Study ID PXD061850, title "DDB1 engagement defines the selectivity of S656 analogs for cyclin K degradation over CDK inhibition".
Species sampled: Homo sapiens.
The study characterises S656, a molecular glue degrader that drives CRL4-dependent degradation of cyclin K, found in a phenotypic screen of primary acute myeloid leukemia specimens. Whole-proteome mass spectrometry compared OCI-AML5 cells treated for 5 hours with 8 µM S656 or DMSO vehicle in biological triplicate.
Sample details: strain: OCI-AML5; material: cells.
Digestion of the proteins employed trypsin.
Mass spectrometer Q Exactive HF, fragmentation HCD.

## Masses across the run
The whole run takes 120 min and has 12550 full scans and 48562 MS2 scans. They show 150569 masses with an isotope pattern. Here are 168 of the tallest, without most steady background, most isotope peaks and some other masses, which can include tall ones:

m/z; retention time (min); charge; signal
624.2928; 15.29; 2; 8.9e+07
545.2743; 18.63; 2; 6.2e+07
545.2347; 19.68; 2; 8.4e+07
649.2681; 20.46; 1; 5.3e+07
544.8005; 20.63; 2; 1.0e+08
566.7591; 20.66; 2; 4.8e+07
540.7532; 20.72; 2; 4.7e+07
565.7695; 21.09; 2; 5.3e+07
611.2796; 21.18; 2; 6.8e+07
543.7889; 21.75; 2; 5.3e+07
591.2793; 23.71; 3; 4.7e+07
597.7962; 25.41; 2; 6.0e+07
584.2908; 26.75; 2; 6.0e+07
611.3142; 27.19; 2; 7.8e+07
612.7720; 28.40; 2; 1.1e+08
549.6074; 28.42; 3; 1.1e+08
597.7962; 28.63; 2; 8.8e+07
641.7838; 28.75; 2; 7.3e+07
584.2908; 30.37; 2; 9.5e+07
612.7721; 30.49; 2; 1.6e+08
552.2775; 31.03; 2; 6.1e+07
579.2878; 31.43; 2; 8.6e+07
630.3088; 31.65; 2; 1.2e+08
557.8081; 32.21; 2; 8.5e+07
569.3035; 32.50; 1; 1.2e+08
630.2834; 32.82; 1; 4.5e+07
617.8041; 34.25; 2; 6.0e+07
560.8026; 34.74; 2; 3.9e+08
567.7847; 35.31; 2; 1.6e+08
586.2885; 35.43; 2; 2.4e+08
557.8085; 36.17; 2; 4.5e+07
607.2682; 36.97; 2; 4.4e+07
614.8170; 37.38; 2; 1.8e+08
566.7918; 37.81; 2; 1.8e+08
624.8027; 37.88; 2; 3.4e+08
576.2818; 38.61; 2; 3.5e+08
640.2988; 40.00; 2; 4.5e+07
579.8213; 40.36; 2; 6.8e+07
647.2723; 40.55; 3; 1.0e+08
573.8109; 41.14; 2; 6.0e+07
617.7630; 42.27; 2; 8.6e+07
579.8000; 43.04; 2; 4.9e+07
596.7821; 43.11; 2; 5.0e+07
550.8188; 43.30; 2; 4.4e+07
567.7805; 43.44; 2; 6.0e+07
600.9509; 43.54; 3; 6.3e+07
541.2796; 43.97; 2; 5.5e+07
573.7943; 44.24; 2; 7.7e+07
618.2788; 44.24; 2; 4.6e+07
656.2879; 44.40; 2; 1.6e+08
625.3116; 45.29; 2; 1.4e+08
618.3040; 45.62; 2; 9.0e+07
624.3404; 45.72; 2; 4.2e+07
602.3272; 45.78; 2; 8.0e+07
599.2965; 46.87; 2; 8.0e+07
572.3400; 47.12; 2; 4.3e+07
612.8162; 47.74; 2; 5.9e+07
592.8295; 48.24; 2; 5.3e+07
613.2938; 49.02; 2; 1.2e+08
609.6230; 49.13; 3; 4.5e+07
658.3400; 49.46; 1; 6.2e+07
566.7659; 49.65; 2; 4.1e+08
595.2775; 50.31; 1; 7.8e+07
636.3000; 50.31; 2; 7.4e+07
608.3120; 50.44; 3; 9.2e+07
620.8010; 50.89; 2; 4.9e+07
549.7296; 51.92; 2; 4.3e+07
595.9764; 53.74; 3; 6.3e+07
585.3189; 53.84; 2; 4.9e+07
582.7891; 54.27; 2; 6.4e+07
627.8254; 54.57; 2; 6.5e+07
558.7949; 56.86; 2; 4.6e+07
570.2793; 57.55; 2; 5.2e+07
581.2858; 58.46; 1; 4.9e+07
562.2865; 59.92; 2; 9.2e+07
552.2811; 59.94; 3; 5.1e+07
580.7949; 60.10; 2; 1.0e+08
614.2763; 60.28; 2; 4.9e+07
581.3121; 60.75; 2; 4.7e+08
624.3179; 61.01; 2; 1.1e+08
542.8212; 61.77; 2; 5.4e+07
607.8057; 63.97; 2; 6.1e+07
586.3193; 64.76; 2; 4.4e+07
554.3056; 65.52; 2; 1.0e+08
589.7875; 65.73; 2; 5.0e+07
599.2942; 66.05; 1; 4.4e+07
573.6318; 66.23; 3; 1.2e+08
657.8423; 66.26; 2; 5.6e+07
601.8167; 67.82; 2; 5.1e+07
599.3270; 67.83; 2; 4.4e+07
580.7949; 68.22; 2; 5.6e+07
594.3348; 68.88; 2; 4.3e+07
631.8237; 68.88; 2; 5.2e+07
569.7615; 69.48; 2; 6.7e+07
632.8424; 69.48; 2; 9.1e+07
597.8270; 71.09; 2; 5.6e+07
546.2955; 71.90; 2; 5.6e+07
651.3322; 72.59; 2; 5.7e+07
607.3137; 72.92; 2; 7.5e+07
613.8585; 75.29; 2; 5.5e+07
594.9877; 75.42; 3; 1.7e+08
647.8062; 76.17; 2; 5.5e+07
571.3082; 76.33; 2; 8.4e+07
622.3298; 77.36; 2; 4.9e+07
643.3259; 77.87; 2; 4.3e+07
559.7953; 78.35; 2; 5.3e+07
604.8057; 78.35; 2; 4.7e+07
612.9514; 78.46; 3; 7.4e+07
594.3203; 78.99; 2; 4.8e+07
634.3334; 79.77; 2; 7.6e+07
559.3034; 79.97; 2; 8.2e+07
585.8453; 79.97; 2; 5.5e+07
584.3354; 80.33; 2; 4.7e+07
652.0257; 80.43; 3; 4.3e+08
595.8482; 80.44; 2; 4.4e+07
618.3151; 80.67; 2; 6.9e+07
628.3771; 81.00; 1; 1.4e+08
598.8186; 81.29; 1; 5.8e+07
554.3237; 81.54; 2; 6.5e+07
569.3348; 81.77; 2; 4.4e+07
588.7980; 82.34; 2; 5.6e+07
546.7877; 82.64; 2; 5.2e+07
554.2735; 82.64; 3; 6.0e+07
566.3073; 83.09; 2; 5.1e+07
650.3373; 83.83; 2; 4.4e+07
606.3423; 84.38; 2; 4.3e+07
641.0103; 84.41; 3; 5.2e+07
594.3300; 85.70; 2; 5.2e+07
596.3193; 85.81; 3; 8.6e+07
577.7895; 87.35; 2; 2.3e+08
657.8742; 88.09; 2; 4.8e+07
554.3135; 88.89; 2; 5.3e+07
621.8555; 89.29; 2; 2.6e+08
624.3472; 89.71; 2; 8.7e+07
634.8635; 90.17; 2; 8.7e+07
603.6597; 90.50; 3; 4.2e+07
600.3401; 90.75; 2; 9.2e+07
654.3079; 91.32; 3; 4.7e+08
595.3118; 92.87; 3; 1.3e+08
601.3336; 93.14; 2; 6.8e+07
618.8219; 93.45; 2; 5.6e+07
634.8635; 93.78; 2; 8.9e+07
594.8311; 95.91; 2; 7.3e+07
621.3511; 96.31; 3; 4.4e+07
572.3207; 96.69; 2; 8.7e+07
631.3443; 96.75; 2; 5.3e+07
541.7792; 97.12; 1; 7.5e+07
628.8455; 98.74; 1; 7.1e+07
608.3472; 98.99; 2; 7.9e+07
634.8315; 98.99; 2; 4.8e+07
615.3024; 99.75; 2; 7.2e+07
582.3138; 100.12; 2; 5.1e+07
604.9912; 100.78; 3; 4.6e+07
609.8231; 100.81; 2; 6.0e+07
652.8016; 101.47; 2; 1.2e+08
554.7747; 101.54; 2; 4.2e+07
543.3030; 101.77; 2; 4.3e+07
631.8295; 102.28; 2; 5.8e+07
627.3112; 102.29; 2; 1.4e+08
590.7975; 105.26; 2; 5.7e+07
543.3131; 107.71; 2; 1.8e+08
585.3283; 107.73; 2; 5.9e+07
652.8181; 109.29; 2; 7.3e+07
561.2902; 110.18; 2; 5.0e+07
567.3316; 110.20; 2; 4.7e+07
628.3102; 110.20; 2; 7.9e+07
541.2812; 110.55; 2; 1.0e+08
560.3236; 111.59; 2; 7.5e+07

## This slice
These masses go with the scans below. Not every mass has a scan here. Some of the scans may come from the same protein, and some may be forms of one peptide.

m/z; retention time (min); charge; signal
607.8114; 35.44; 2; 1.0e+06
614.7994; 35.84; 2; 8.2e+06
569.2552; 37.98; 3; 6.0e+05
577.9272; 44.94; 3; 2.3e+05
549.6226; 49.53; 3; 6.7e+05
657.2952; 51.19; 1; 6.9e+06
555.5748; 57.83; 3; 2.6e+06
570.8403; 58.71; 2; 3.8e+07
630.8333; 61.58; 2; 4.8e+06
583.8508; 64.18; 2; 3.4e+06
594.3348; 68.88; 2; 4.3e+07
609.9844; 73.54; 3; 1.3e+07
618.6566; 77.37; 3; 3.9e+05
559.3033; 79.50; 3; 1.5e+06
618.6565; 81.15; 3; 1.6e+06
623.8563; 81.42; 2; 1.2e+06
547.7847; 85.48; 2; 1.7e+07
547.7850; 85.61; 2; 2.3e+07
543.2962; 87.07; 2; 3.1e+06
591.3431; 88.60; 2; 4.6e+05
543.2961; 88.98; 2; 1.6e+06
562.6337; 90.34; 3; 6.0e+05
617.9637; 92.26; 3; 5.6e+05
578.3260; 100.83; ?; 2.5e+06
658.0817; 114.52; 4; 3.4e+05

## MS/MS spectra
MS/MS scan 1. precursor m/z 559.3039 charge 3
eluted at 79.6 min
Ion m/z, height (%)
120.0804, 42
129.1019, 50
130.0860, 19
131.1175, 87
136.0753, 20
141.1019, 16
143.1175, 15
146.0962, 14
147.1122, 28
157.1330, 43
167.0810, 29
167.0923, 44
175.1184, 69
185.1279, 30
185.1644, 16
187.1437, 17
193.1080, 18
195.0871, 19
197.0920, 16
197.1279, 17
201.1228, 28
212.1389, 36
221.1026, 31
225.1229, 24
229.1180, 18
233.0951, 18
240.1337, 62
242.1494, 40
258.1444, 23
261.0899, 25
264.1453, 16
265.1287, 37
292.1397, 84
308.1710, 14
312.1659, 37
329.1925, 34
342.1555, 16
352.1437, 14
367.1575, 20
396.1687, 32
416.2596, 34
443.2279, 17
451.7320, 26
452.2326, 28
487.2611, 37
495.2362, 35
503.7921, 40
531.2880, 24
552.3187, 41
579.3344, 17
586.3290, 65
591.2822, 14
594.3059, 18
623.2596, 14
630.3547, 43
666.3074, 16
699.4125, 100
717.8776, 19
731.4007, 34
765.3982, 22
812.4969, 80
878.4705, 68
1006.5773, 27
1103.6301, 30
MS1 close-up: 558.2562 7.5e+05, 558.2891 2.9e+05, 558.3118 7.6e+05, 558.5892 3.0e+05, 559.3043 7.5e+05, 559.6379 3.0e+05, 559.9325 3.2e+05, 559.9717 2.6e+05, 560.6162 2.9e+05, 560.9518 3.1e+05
What it could be:
1. LQMEAPH(cam)IIVGTPGR [probable]
Identified fragments:
y1	175.1184
b2-17	225.1229
internal VGT-18	240.1337
b2	242.1494
internal VGT	258.1444
y3-17	312.1659
y3	329.1925
y5	487.2611
y9^2	503.7921
y10^2	552.3187
y6	586.3290
y7	699.4125
y13^2	717.8776
y8	812.4969
y9	1006.5773
y10	1103.6301

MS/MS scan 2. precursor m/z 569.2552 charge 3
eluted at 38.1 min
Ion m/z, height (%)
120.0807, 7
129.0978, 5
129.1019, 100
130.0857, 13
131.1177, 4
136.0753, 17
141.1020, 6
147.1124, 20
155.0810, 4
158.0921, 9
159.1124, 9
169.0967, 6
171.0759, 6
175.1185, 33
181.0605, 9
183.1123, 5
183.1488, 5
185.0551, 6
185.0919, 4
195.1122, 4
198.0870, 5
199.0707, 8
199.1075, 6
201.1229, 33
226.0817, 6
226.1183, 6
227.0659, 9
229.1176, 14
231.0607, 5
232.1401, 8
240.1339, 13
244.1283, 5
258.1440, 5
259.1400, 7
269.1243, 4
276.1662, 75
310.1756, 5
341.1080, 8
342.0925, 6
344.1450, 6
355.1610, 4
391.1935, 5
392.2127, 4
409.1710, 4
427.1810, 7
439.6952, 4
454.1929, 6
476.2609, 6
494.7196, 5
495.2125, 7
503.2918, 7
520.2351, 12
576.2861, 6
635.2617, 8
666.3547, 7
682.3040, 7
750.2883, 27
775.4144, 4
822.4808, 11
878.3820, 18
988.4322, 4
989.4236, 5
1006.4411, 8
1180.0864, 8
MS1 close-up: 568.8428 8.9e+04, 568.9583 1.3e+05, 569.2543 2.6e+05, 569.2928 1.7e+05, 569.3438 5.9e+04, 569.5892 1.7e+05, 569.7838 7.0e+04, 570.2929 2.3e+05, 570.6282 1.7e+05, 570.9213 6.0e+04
What it could be:
1. QDDIDLQKDDEDTR [confident]
Identified fragments:
y1-17	158.0921
y1	175.1185
b2-18	226.0817
b2-17	227.0659
y2-17	259.1400
y2	276.1662
b3-18	341.1080
b3-17	342.0925
internal DDI	344.1450
y3	391.1935
y7^2	439.6952
b4-18	454.1929
y8-18^2	494.7196
y8-17^2	495.2125
y4	520.2351
y5	635.2617
b6-18	682.3040
y6	750.2883
y7	878.3820
y8-18	988.4322
y8-17	989.4236
y8	1006.4411

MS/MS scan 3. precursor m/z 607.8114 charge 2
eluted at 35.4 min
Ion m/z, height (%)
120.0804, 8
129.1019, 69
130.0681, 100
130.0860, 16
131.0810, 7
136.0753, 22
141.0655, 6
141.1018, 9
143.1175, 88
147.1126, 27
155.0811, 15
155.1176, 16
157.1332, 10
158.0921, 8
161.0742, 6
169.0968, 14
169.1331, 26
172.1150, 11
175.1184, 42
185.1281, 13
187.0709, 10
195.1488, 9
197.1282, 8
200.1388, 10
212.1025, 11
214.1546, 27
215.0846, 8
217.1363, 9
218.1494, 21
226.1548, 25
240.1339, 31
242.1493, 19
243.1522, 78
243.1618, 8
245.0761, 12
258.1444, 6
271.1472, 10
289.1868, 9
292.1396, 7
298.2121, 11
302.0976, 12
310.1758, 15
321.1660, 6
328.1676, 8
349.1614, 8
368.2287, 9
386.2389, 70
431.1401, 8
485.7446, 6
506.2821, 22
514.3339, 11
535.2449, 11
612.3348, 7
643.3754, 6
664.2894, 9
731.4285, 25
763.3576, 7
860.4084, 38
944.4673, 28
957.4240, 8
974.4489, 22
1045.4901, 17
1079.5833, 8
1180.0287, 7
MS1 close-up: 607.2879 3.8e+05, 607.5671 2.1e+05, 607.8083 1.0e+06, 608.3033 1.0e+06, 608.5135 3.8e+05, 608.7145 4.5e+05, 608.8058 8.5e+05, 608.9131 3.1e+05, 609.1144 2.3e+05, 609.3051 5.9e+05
What it could be:
1. (+26)-LMGEDEKPAAK [probable]
Identified fragments:
y1-18	129.1019
y1-17	130.0860
y1	147.1126
y2-18	200.1388
y2	218.1494
internal PAA	240.1339
a2	243.1522
b2	271.1472
y3	289.1868
internal GED	302.0976
b3	328.1676
y4-18	368.2287
y4	386.2389
internal GEDE	431.1401
y5	514.3339
y6	643.3754
y9	944.4673

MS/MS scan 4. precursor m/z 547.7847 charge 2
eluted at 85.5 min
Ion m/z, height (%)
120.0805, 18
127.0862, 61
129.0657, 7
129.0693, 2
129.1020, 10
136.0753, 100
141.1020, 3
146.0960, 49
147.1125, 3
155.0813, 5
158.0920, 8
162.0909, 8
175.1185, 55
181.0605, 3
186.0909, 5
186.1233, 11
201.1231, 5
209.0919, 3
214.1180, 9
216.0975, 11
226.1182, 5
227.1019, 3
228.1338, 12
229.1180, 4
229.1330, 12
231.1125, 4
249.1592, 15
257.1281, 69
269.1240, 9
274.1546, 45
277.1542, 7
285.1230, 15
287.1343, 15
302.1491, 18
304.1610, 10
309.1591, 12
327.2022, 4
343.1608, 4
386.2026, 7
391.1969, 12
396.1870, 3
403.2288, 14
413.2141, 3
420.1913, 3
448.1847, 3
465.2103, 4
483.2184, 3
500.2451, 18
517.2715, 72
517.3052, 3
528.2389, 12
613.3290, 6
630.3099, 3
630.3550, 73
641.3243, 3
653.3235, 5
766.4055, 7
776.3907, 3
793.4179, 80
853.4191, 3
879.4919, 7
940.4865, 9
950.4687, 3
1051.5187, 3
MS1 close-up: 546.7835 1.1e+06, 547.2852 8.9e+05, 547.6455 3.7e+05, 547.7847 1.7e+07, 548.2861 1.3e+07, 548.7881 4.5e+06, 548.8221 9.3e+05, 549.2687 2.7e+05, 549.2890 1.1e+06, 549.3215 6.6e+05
What it could be:
1. (+26)-QFYINVER [probable]
Identified fragments:
imm(F)	120.0805
a1	127.0862
imm(Y)	136.0753
b1	155.0813
y1-17	158.0920
y1	175.1185
internal NV-28	186.1233
internal VE-28	201.1231
internal NV	214.1180
internal IN	228.1338
internal VE	229.1180
internal YI-28	249.1592
a2	274.1546
internal YI	277.1542
b2-17	285.1230
y2-17	287.1343
b2	302.1491
y2	304.1610
internal INV	327.2022
internal NVE	343.1608
y3-17	386.2026
internal YIN	391.1969
y3	403.2288
b3-17	448.1847
b3	465.2103
y4-17	500.2451
y4	517.2715
y5-17	613.3290
y5	630.3550
y6-17	776.3907
y6	793.4179
y7	940.4865

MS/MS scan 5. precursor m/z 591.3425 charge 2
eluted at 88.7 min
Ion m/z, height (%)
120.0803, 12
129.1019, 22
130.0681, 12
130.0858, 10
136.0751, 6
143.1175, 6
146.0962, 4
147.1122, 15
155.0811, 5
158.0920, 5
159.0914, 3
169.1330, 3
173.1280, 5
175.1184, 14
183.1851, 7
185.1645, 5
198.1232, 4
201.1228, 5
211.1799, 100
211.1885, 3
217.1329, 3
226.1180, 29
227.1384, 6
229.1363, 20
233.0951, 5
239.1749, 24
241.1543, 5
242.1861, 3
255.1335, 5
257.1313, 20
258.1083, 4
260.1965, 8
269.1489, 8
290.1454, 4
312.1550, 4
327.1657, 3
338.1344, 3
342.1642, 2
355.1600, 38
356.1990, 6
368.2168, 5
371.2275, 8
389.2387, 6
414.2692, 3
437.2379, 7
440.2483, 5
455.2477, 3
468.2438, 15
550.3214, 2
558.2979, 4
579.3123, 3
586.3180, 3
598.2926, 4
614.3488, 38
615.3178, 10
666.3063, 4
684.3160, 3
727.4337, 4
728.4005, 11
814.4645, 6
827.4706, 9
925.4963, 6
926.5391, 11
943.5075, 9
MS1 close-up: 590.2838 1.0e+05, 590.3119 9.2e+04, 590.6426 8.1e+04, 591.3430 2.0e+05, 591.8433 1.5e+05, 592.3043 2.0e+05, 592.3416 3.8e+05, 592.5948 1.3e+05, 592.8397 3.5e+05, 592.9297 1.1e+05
What it could be:
1. (+26)-LVESLPQEIK [probable]
Identified fragments:
y1-18	129.1019
y1-17	130.0858
y1	147.1122
internal SL-28	173.1280
internal PQ-28	198.1232
internal SL	201.1228
a2	211.1799
internal PQ	226.1180
b2	239.1749
y2-18	242.1861
internal QE	258.1083
y2	260.1965
internal PQE	355.1600
b3	368.2168
y3-18	371.2275
y3	389.2387
b4-18	437.2379
b4	455.2477
internal LPQE	468.2438
b5-18	550.3214
y5	614.3488
y6	727.4337
y7	814.4645
y8-18	925.4963
y8	943.5075

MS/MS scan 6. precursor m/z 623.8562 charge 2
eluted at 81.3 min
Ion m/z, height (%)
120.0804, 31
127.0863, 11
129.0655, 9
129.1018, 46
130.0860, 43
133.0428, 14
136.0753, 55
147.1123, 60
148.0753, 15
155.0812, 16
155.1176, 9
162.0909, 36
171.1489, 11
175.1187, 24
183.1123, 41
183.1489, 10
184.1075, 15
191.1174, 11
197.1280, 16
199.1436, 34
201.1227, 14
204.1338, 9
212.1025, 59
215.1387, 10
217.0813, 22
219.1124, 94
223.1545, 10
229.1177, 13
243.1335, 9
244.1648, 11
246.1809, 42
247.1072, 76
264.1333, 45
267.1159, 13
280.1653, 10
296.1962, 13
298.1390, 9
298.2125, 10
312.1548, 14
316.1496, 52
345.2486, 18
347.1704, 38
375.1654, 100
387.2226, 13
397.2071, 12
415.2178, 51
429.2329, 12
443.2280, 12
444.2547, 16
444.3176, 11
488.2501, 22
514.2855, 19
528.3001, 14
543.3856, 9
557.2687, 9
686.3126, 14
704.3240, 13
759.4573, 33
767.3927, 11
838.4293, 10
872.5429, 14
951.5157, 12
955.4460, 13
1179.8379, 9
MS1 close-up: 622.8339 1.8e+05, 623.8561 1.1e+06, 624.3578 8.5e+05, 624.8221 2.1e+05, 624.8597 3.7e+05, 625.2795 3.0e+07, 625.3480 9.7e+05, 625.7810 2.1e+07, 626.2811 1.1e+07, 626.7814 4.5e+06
What it could be:
1. (+26)-YGQISEVVVVK [probable]
Identified fragments:
y1-18	129.1018
y1-17	130.0860
imm(Y)	136.0753
y1	147.1123
a1	162.0909
internal VV-28	171.1489
internal IS-18	183.1123
internal VV	199.1436
internal IS	201.1227
internal SE	217.0813
a2	219.1124
internal EV	229.1177
y2	246.1809
b2	247.1072
internal SEV-18	298.1390
internal VVV	298.2125
internal SEV	316.1496
y3	345.2486
a3	347.1704
b3	375.1654
internal SEVV	415.2178
internal ISEV	429.2329
y4	444.3176
b4	488.2501
y5	543.3856
b5-18	557.2687
b6-18	686.3126
b6	704.3240
y7	759.4573
y8	872.5429

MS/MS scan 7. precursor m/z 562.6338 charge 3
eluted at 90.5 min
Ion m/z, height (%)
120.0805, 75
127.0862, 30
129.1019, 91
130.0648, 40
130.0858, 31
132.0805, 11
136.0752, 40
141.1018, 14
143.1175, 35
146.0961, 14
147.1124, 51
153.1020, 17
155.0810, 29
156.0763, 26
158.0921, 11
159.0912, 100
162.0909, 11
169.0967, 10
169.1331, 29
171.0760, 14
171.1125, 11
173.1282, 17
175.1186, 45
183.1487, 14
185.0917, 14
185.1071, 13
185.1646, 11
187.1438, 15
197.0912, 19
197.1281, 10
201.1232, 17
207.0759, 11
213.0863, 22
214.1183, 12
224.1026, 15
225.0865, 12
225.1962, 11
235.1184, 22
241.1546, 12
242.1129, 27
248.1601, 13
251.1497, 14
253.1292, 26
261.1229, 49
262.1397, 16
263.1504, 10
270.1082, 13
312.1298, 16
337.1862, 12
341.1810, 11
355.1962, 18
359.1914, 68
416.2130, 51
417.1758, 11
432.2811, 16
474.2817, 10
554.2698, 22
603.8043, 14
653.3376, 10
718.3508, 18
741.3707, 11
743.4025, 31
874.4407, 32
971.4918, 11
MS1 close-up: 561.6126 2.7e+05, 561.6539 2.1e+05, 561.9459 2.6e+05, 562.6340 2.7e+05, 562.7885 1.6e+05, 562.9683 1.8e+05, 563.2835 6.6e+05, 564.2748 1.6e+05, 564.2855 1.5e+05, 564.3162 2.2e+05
What it could be:
1. (+26)-QSIWTSTISSHLATK [probable]
Identified fragments:
a1	127.0862
y1-18	129.1019
y1-17	130.0858
y1	147.1124
b1	155.0810
imm(W)	159.0912
a2	214.1183
b2-18	224.1026
b2-17	225.0865
b2	242.1129
y2	248.1601
internal SSH	312.1298
b3-18	337.1862
b3	355.1962
y4	432.2811
y7	743.4025

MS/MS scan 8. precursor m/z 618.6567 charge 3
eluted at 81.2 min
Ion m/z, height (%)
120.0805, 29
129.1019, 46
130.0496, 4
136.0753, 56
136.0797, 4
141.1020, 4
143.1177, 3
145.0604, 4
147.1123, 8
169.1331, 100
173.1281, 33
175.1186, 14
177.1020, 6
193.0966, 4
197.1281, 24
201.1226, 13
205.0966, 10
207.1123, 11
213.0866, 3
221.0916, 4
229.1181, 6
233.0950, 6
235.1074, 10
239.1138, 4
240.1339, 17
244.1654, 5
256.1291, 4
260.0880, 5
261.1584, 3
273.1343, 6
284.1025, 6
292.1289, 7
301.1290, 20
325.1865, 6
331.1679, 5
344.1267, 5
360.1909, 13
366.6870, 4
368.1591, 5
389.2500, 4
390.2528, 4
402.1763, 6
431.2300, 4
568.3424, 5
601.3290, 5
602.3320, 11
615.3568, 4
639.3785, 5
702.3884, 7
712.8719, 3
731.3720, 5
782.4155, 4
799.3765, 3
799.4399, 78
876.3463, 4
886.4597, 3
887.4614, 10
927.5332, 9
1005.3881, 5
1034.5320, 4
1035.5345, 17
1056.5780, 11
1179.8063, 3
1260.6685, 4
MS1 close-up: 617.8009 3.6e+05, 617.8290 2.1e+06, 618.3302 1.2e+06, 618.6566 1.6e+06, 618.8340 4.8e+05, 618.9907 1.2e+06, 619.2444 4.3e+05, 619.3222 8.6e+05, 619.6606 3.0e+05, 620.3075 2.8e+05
What it could be:
1. (+26)-GIYAYGFEKPSAIQQR [probable]
Identified fragments:
imm(F)	120.0805
imm(Y)	136.0753
a2	169.1331
y1	175.1186
internal GF-28	177.1020
internal YG-28	193.0966
b2	197.1281
internal GF	205.0966
internal YA-28	207.1123
internal YG	221.0916
internal YA	235.1074
internal PSA	256.1291
internal AYG	292.1289
b3	360.1909
internal YGF	368.1591
b4	431.2300
y10^2	602.3320
y5	615.3568
y6	702.3884
y7-17	782.4155
y7	799.4399
y8	927.5332
y9	1056.5780
y11	1260.6685

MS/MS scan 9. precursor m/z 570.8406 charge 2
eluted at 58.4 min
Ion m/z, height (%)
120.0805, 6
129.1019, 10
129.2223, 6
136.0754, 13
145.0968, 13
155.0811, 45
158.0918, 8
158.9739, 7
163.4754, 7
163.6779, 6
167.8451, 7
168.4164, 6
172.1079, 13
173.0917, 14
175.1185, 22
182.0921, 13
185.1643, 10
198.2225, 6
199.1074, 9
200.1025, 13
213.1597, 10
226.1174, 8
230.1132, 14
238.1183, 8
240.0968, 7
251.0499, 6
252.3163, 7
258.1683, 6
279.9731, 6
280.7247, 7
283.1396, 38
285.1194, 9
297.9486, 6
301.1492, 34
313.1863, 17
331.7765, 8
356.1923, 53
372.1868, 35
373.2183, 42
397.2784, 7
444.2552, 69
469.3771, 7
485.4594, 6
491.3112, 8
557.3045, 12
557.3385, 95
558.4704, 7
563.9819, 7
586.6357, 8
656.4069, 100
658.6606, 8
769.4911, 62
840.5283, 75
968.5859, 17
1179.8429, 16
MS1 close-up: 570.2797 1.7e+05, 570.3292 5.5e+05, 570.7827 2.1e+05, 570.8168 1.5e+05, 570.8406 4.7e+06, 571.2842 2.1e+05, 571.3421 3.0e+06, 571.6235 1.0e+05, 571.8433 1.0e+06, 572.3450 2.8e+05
What it could be:
1. ATQALVLAPTR [confident]
Identified fragments:
a2	145.0968
b2-18	155.0811
y1-17	158.0918
internal QA-28	172.1079
b2	173.0917
y1	175.1185
internal LV-28	185.1643
internal PT	199.1074
internal QA	200.1025
internal LV	213.1597
internal TQ	230.1132
b3-18	283.1396
b3	301.1492
internal QAL	313.1863
y3-17	356.1923
b4	372.1868
y3	373.2183
internal ALVL	397.2784
y4	444.2552
y5	557.3385
y6	656.4069
y7	769.4911
y8	840.5283
y9	968.5859

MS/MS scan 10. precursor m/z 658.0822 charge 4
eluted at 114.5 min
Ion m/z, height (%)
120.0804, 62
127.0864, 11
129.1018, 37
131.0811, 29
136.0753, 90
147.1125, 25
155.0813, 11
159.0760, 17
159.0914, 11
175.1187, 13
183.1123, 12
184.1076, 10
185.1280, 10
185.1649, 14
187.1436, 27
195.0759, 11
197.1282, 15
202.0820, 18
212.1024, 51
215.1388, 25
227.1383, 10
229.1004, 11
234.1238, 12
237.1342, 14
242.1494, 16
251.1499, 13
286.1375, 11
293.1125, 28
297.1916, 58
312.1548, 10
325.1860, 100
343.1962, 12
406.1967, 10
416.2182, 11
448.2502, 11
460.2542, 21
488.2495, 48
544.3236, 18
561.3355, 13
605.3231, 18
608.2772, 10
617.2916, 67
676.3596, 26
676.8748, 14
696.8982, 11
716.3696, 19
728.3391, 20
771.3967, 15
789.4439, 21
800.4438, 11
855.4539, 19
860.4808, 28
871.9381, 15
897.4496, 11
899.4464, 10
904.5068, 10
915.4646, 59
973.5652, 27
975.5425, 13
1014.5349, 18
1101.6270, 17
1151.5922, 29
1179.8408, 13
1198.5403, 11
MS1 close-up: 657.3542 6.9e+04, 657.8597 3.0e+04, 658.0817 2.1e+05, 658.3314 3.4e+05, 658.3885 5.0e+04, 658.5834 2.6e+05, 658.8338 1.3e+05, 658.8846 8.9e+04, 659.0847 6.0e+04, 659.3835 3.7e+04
What it could be:
1. (+26)-QGLYELSASNFELHVAQGDHFIK [probable]
Identified fragments:
imm(F)	120.0804
a1	127.0864
y1-18	129.1018
internal SA-28	131.0811
imm(Y)	136.0753
y1	147.1125
b1	155.0813
internal SA	159.0760
a2	184.1076
b2-17	195.0759
internal SN	202.0820
b2	212.1024
internal HV	237.1342
internal LH	251.1499
internal YE	293.1125
a3	297.1916
b3	325.1860
internal LYE	406.1967
a4	460.2542
b4	488.2495
y4	544.3236
b5	617.2916
y6	716.3696
y8-18	897.4496
y8	915.4646
y9	1014.5349
y10	1151.5922

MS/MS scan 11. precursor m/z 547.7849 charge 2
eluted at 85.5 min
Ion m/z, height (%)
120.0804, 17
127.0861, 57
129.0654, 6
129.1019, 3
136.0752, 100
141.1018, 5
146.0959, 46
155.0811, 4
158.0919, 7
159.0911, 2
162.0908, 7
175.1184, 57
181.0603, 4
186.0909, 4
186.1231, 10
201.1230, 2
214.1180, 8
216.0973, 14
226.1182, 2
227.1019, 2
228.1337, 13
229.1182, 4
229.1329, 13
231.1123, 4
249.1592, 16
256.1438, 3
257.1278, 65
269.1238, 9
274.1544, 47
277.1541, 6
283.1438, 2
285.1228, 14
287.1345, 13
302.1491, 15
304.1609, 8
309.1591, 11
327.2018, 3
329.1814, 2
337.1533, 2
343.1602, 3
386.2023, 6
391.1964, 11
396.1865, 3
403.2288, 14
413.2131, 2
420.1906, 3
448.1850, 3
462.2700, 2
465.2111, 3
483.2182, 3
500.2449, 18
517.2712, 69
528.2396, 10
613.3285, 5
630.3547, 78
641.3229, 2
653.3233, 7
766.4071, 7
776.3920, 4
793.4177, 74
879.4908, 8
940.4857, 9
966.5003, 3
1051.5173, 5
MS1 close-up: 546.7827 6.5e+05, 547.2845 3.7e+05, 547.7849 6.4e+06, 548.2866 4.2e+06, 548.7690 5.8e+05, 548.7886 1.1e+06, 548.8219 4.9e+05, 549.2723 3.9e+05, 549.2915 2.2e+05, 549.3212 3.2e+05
The same precursor as scan 4 and at about the same time. Shared peaks include that scan's b3, y1, y2, y3, y4, y5, y6 and y7.
What it could be:
1. (+26)-QFYINVER [probable]
Identified fragments:
imm(F)	120.0804
a1	127.0861
imm(Y)	136.0752
b1	155.0811
y1-17	158.0919
y1	175.1184
internal NV-28	186.1231
internal VE-28	201.1230
internal NV	214.1180
internal IN	228.1337
internal VE	229.1182
internal YI-28	249.1592
a2	274.1544
internal YI	277.1541
b2-17	285.1228
y2-17	287.1345
b2	302.1491
y2	304.1609
internal INV	327.2018
internal NVE	343.1602
y3-17	386.2023
internal YIN	391.1964
y3	403.2288
b3-17	448.1850
b3	465.2111
y4-17	500.2449
y4	517.2712
y5-17	613.3285
y5	630.3547
y6-17	776.3920
y6	793.4177
y7	940.4857

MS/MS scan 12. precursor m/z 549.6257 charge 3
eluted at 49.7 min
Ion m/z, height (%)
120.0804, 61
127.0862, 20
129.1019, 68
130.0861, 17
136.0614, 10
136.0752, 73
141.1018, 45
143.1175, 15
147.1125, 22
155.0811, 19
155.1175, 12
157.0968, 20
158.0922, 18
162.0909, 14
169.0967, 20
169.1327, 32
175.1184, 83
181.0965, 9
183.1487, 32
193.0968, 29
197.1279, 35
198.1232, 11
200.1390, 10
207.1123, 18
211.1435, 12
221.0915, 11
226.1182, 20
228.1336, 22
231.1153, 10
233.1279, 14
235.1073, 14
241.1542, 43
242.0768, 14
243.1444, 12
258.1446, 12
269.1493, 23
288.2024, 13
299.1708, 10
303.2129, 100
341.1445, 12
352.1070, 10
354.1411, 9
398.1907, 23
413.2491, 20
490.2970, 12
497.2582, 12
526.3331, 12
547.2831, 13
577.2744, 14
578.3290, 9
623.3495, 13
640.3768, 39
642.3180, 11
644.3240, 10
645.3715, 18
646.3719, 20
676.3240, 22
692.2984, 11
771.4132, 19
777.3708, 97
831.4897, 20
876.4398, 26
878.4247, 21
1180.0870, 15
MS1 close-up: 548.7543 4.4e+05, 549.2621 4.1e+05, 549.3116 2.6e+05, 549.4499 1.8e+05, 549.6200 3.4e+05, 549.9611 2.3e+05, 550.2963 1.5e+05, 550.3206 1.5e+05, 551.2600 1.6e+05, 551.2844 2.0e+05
What it could be: unassigned

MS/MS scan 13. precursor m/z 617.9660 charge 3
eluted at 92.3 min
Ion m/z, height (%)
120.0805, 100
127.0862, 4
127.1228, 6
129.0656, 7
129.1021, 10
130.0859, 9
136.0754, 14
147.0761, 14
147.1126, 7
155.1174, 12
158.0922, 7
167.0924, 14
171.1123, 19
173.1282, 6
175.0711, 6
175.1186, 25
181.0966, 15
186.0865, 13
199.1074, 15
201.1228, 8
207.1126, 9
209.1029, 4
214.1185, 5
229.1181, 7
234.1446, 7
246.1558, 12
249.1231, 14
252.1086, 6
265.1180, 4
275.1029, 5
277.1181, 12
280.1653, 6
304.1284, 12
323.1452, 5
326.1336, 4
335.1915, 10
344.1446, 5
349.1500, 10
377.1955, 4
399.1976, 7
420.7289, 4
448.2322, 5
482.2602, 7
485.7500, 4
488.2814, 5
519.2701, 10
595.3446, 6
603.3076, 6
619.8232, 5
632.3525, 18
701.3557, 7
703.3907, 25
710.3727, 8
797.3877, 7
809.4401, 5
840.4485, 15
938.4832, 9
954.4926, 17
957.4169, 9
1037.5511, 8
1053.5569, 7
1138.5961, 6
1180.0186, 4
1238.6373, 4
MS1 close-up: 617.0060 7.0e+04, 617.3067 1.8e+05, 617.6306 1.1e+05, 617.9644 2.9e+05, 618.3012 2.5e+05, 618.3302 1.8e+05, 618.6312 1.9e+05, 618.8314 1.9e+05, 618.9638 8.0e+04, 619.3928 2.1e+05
What it could be:
1. SSFEYGQVNHALAAAMR [confident]
Identified fragments:
imm(F)	120.0805
imm(Y)	136.0754
a2	147.0761
y1-17	158.0922
b2	175.0711
y1	175.1186
internal GQ	186.0865
internal HA	209.1029
internal VN	214.1185
internal FE-28	249.1231
internal NH	252.1086
internal FE	277.1181
b3-18	304.1284
internal NHA	323.1452
internal YGQ	349.1500
y3	377.1955
internal GQVN	399.1976
y8^2	420.7289
y4	448.2322
y5	519.2701
y12^2	619.8232
y6	632.3525
y13^2	701.3557
y7	703.3907
y8	840.4485
y9	954.4926
y10	1053.5569
y12	1238.6373

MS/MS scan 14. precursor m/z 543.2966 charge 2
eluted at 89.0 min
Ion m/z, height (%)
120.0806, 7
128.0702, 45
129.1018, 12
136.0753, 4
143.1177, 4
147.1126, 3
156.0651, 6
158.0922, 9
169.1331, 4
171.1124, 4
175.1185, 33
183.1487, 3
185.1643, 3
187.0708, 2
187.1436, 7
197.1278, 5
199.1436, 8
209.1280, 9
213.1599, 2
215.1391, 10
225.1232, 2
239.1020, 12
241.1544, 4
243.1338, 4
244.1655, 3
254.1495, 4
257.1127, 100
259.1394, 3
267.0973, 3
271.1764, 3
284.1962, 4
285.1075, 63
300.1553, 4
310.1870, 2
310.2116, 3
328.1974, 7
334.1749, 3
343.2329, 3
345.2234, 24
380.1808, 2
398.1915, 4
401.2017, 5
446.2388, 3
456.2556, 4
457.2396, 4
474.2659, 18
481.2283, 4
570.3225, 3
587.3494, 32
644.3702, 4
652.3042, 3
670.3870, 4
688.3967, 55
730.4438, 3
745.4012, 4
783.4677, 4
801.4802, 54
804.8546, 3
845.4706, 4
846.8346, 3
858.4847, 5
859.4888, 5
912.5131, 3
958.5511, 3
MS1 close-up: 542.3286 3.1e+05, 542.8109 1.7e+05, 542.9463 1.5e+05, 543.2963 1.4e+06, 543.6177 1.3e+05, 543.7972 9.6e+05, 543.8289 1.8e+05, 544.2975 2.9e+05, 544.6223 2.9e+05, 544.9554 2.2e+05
What it could be:
1. (+26)-EELTLEGIR [probable]
Identified fragments:
a1	128.0702
internal GI-28	143.1177
b1	156.0651
y1-17	158.0922
internal GI	171.1124
y1	175.1185
internal EG	187.0708
internal LT-28	187.1436
internal LT-18	197.1278
internal LT	215.1391
internal EL-18	225.1232
internal EL	243.1338
a2	257.1127
b2-18	267.0973
y2-17	271.1764
b2	285.1075
internal LEG	300.1553
y3-17	328.1974
y3	345.2234
b3-18	380.1808
b3	398.1915
internal TLEG	401.2017
y4-18	456.2556
y4-17	457.2396
y4	474.2659
b4-18	481.2283
y5-17	570.3225
y5	587.3494
y6-18	670.3870
y6	688.3967
y7-18	783.4677
y7	801.4802
y8-18	912.5131

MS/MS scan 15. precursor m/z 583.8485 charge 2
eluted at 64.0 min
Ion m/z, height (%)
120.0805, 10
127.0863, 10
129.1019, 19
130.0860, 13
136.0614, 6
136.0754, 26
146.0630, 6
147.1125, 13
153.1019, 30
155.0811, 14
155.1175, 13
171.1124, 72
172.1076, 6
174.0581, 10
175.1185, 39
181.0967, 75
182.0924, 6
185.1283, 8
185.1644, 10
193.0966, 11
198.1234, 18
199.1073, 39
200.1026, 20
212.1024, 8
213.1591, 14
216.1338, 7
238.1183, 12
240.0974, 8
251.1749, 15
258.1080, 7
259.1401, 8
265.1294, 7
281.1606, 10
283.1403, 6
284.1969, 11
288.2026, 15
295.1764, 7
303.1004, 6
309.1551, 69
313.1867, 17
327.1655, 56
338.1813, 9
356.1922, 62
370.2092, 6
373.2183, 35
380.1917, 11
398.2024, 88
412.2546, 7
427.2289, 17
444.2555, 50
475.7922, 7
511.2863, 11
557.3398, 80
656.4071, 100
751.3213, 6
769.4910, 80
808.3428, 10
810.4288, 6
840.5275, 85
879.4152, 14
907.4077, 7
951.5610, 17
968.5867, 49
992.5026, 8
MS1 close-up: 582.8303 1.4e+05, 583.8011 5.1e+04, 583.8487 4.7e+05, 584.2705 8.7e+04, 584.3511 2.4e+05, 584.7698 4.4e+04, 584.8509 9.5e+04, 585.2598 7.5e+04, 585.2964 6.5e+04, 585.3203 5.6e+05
Relative to scan 9, the neutral mass is about 26.02 Da heavier. Recurring here: that scan's y1, y3, y4, y5, y6, y7, y8 and y9. Shifted by that mass: that scan's b2 to 199.1073, b3 to 327.1655, b4 to 398.2024.
What it could be:
1. (+26)-ATQALVLAPTR [probable]
Identified fragments:
a2	171.1124
internal QA-28	172.1076
y1	175.1185
b2-18	181.0967
internal AL	185.1283
internal LV-28	185.1644
b2	199.1073
internal QA	200.1026
internal LV	213.1591
y2-17	259.1401
internal ALV	284.1969
b3-18	309.1551
internal QAL	313.1867
b3	327.1655
y3-17	356.1922
a4	370.2092
y3	373.2183
b4-18	380.1917
b4	398.2024
y8-17^2	412.2546
y4-17	427.2289
y4	444.2555
y9-18^2	475.7922
b5	511.2863
y5	557.3398
y6	656.4071
y7	769.4910
y8	840.5275
y9-17	951.5610
y9	968.5867

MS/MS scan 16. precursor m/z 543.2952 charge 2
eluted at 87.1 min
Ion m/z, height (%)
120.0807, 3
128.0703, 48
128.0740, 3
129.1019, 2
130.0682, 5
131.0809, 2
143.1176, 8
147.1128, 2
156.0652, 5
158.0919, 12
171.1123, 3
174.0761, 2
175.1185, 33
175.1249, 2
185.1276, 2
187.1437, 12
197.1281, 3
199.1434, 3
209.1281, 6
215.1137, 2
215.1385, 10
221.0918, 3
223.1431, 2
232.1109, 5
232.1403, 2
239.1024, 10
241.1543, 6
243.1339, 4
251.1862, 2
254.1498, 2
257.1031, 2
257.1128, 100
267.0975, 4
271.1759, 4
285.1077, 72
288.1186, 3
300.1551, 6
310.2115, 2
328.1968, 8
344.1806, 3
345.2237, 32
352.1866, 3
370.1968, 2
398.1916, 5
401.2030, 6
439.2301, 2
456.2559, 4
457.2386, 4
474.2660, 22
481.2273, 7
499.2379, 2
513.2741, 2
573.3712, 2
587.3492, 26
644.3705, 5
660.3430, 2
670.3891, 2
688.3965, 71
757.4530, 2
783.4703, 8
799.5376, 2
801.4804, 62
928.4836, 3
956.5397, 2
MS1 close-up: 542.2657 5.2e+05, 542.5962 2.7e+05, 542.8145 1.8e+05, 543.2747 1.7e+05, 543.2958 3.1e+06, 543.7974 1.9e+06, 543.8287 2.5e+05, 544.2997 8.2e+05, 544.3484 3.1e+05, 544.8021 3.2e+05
Same precursor as scan 14, but 2 min earlier. Shared peaks include scan 14's b2, b3, y1, y3, y4, y5, y6 and y7.
What it could be:
1. (+26)-EELTLEGIR [probable]
Identified fragments:
a1	128.0703
internal GI-28	143.1176
b1	156.0652
y1-17	158.0919
internal GI	171.1123
y1	175.1185
internal LT-28	187.1437
internal LT-18	197.1281
internal LT	215.1385
internal EL	243.1339
a2	257.1128
b2-18	267.0975
y2-17	271.1759
b2	285.1077
internal LEG	300.1551
y3-17	328.1968
internal ELT	344.1806
y3	345.2237
a3	370.1968
b3	398.1916
internal TLEG	401.2030
y4-18	456.2559
y4-17	457.2386
y4	474.2660
b4-18	481.2273
b4	499.2379
y5	587.3492
y6-18	670.3891
y6	688.3965
y7-18	783.4703
y7	801.4804

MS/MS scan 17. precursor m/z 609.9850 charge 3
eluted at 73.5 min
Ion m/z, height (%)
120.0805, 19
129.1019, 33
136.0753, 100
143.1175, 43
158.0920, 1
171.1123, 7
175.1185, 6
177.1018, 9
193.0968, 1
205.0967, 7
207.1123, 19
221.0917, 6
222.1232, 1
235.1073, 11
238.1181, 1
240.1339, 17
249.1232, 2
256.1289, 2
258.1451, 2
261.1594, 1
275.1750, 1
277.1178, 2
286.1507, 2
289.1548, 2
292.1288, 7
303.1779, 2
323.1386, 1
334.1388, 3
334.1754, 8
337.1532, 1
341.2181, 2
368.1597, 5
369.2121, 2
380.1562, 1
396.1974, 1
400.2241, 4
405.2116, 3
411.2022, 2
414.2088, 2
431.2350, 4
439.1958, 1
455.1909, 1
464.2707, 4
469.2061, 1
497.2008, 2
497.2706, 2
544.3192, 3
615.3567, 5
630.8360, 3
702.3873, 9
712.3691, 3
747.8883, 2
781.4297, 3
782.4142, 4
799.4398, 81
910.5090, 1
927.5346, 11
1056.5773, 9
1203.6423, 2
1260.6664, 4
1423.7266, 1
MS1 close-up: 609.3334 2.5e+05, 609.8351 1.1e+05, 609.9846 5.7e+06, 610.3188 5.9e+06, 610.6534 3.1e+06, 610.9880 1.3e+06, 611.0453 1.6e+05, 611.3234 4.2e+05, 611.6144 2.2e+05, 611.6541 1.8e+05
Against scan 8, the neutral mass is about 26.02 Da lighter. Recurring here: scan 8's y1, y5, y6, y7, y8, y9 and y11. Shifted by that mass: that scan's b2 to 171.1123, b3 to 334.1754, b4 to 405.2116.
What it could be:
1. GIYAYGFEKPSAIQQR [confident]
Identified fragments:
imm(F)	120.0805
imm(Y)	136.0753
a2	143.1175
y1-17	158.0920
b2	171.1123
y1	175.1185
internal GF-28	177.1018
internal YG-28	193.0968
internal GF	205.0967
internal YA-28	207.1123
internal YG	221.0917
internal YA	235.1073
internal PSA-18	238.1181
internal EK-18	240.1339
internal FE-28	249.1232
internal PSA	256.1289
internal EK	258.1451
internal FE	277.1178
y2-17	286.1507
internal AYG	292.1288
y2	303.1779
internal GFE	334.1388
b3	334.1754
internal YGF	368.1597
internal PSAI	369.2121
y7^2	400.2241
b4	405.2116
y3-17	414.2088
y3	431.2350
internal AYGF	439.1958
internal YAYG	455.1909
y8^2	464.2707
internal YGFE	497.2008
internal PSAIQ	497.2706
y4	544.3192
y5	615.3567
y11^2	630.8360
y6	702.3873
y12^2	712.3691
y13^2	747.8883
y7-18	781.4297
y7-17	782.4142
y7	799.4398
y8-17	910.5090
y8	927.5346
y9	1056.5773
y10	1203.6423
y11	1260.6664
y12	1423.7266

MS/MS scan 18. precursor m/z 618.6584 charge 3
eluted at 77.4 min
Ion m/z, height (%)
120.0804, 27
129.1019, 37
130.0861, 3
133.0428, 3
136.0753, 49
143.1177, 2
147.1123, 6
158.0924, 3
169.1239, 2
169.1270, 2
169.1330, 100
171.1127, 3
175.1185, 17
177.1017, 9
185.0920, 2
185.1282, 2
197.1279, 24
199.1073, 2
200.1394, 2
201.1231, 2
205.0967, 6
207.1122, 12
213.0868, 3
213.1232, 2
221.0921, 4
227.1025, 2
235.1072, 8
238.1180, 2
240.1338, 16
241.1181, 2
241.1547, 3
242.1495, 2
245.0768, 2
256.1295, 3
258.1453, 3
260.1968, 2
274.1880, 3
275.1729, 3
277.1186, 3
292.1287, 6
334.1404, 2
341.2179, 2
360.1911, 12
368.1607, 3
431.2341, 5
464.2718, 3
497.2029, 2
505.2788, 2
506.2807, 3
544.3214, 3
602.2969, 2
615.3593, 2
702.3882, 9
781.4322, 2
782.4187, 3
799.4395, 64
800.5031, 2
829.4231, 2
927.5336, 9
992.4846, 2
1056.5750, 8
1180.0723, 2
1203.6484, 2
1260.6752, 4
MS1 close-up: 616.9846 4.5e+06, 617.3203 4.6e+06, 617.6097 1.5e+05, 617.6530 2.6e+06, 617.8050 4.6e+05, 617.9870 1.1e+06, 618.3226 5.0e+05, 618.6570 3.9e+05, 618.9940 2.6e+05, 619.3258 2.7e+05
Same precursor as scan 8, but 4 min earlier. Shared peaks include that scan's b4, y1, y5, y6, y7, y8, y9 and y11.
What it could be:
1. (+26)-GIYAYGFEKPSAIQQR [probable]
Identified fragments:
imm(F)	120.0804
imm(Y)	136.0753
y1-17	158.0924
a2	169.1330
y1	175.1185
internal GF-28	177.1017
internal PS	185.0920
internal AI	185.1282
b2	197.1279
internal GF	205.0967
internal YA-28	207.1122
internal YG	221.0921
internal YA	235.1072
internal PSA-18	238.1180
internal EK-18	240.1338
internal IQ	242.1495
internal PSA	256.1295
internal EK	258.1453
internal FE	277.1186
internal AYG	292.1287
internal GFE	334.1404
b3	360.1911
internal YGF	368.1607
b4	431.2341
y8^2	464.2718
internal YGFE	497.2029
y4	544.3214
y5	615.3593
y6	702.3882
y7-18	781.4322
y7-17	782.4187
y7	799.4395
y14^2	829.4231
y8	927.5336
y9	1056.5750
y10	1203.6484
y11	1260.6752

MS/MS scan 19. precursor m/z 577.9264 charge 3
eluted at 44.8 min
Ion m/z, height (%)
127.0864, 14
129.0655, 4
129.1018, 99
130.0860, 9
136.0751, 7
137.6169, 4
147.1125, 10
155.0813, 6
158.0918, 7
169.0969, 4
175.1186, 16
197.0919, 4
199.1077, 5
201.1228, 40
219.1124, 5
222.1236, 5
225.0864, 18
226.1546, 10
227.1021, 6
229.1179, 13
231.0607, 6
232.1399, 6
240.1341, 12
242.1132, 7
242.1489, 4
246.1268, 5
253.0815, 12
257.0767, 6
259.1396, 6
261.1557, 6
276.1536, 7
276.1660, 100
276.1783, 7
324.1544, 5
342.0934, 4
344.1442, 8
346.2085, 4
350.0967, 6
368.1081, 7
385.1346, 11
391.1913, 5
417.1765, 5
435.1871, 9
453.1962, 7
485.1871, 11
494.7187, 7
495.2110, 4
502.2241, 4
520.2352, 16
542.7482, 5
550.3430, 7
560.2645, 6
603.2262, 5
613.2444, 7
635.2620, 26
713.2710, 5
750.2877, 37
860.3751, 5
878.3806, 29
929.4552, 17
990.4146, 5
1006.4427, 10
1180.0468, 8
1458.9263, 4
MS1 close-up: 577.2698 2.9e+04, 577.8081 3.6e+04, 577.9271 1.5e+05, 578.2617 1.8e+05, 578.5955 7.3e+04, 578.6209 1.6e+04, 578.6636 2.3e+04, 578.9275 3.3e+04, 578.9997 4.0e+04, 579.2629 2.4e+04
Relative to scan 2, the neutral mass is about 26.01 Da heavier. Recurring here: scan 2's y1, y2, y3, y4, y5, y6, y7 and y8.
What it could be:
1. (+26)-QDDIDLQKDDEDTR [likely]
Identified fragments:
a1	127.0864
b1	155.0813
y1-17	158.0918
y1	175.1186
internal DI-28	201.1228
internal DI	229.1179
internal DD	231.0607
a2	242.1132
internal LQ	242.1489
b2-17	253.0815
y2-17	259.1396
y2	276.1660
internal DDI	344.1442
b3-17	368.1081
b3	385.1346
y3	391.1913
y8-18^2	494.7187
y8-17^2	495.2110
y4-18	502.2241
y4	520.2352
y9^2	560.2645
b5	613.2444
y5	635.2620
y6	750.2877
y7-18	860.3751
y7	878.3806
y8	1006.4427

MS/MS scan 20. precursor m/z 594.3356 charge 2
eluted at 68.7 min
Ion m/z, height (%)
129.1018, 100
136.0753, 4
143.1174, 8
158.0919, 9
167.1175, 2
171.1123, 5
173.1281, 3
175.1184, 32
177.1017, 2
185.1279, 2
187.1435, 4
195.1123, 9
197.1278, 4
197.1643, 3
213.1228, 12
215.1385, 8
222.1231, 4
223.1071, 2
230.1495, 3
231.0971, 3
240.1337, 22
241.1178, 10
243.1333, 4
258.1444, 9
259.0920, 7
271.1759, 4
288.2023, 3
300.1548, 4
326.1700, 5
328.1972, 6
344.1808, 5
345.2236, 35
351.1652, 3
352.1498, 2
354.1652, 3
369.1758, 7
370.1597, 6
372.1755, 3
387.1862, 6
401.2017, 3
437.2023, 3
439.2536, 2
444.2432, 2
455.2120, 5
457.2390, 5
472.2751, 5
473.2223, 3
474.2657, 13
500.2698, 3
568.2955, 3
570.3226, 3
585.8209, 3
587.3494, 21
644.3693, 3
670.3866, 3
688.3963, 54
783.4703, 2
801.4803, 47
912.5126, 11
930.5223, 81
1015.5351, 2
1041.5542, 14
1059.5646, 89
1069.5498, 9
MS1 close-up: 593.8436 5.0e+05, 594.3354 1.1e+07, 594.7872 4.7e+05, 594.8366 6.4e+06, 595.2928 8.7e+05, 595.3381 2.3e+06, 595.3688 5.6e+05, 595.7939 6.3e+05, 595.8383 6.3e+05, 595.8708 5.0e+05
Against scan 14, the neutral mass is about 102.08 Da heavier. Recurring here: scan 14's y1, y3, y4, y5, y6 and y7. Moved by the same mass: scan 14's b1 to 258.1444 (b2 here), b2 to 387.1862 (b3 here), b3 to 500.2698 (b4 here).
What it could be:
1. KEELTLEGIR [confident]
Identified fragments:
internal GI-28	143.1174
y1-17	158.0919
internal GI	171.1123
y1	175.1184
internal LT-28	187.1435
internal LT-18	197.1278
internal LT	215.1385
a2	230.1495
internal EE-28	231.0971
b2-18	240.1337
b2-17	241.1178
internal EL	243.1333
b2	258.1444
internal EE	259.0920
y2-17	271.1759
y2	288.2023
internal LEG	300.1548
internal ELT-18	326.1700
y3-17	328.1972
internal ELT	344.1808
y3	345.2236
internal EEL-18	354.1652
b3-18	369.1758
b3-17	370.1597
internal EEL	372.1755
b3	387.1862
internal TLEG	401.2017
y4-17	457.2390
a4	472.2751
internal EELT	473.2223
y4	474.2657
b4	500.2698
y5-17	570.3226
p-17^2	585.8209
y5	587.3494
y6-18	670.3866
y6	688.3963
y7-18	783.4703
y7	801.4803
y8-18	912.5126
y8	930.5223
y9-18	1041.5542
y9	1059.5646

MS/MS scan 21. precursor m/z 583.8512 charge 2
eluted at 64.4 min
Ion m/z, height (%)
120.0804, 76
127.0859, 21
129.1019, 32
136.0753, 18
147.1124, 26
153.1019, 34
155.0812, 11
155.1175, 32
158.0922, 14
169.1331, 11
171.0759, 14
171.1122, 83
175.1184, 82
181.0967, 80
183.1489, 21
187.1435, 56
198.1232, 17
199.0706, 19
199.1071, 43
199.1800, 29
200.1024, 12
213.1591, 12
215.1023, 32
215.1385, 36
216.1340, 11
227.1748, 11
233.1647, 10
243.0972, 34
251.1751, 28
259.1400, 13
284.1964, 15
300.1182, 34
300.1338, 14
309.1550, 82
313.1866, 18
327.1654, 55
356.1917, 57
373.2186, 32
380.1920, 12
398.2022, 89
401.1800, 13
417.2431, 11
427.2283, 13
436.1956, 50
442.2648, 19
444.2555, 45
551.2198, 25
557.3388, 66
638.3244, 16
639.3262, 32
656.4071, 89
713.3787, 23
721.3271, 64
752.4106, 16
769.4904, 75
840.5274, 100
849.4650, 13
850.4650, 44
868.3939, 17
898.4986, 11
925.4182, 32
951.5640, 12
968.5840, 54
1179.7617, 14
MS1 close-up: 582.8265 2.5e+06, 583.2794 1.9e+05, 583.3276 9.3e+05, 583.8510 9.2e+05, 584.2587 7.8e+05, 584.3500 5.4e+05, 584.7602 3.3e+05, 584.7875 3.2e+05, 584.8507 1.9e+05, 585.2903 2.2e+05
Same precursor as scan 15 and at about the same time. Shared peaks include that scan's y1, y3, y4, y5, y6, y7, y8 and y9.
What it could be:
1. (+26)-ATQALVLAPTR [probable]
Identified fragments:
y1-17	158.0922
a2	171.1122
y1	175.1184
b2-18	181.0967
b2	199.1071
internal QA	200.1024
internal LV	213.1591
y2-17	259.1400
internal ALV	284.1964
b3-18	309.1550
internal QAL	313.1866
b3	327.1654
y3-17	356.1917
y3	373.2186
b4-18	380.1920
b4	398.2022
y4-17	427.2283
y4	444.2555
y5	557.3388
y6	656.4071
y7	769.4904
y8	840.5274
y9-17	951.5640
y9	968.5840

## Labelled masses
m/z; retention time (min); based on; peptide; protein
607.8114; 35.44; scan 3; (+26)-LMGEDEKPAAK; PFDN2
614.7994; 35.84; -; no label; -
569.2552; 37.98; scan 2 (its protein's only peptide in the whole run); QDDIDLQKDDEDTR; TERF2IP (rests on one peptide)
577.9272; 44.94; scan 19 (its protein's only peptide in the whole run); (+26)-QDDIDLQKDDEDTR (uncertain); TERF2IP, if the peptide is right (rests on one peptide)
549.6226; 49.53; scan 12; no label; -
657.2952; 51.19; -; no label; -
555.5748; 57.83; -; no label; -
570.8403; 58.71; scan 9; ATQALVLAPTR; EIF4A1
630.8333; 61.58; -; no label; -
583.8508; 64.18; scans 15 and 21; (+26)-ATQALVLAPTR; EIF4A1
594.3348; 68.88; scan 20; KEELTLEGIR; EIF4A1
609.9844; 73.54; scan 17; GIYAYGFEKPSAIQQR; EIF4A1 (or a close relative)
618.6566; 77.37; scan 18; (+26)-GIYAYGFEKPSAIQQR; EIF4A1 (or a close relative)
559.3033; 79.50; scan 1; LQMEAPH(cam)IIVGTPGR; EIF4A1
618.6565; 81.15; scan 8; (+26)-GIYAYGFEKPSAIQQR; EIF4A1 (or a close relative)
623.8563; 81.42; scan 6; (+26)-YGQISEVVVVK; CIRBP
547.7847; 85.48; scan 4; (+26)-QFYINVER; EIF4A1 (or a close relative)
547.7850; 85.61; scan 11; (+26)-QFYINVER; EIF4A1 (or a close relative)
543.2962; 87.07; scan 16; (+26)-EELTLEGIR; EIF4A1
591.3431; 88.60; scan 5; (+26)-LVESLPQEIK; MRPL12
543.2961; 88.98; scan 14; (+26)-EELTLEGIR; EIF4A1
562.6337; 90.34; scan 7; (+26)-QSIWTSTISSHLATK; QDPR
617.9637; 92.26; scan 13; SSFEYGQVNHALAAAMR; TUBGCP2
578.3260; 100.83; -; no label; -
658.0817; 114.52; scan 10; (+26)-QGLYELSASNFELHVAQGDHFIK; TXNDC5

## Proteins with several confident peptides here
- Scans 1, 4, 8, 9, 11, 14, 15, 16, 17, 18, 20 and 21: 6 peptides of Eukaryotic initiation factor 4A-I (EIF4A1, P60842). These scans cover residues 46-61, 100-110, 147-161 and 238-255 of its 406 residues. 2 of the peptides could also come from a close relative.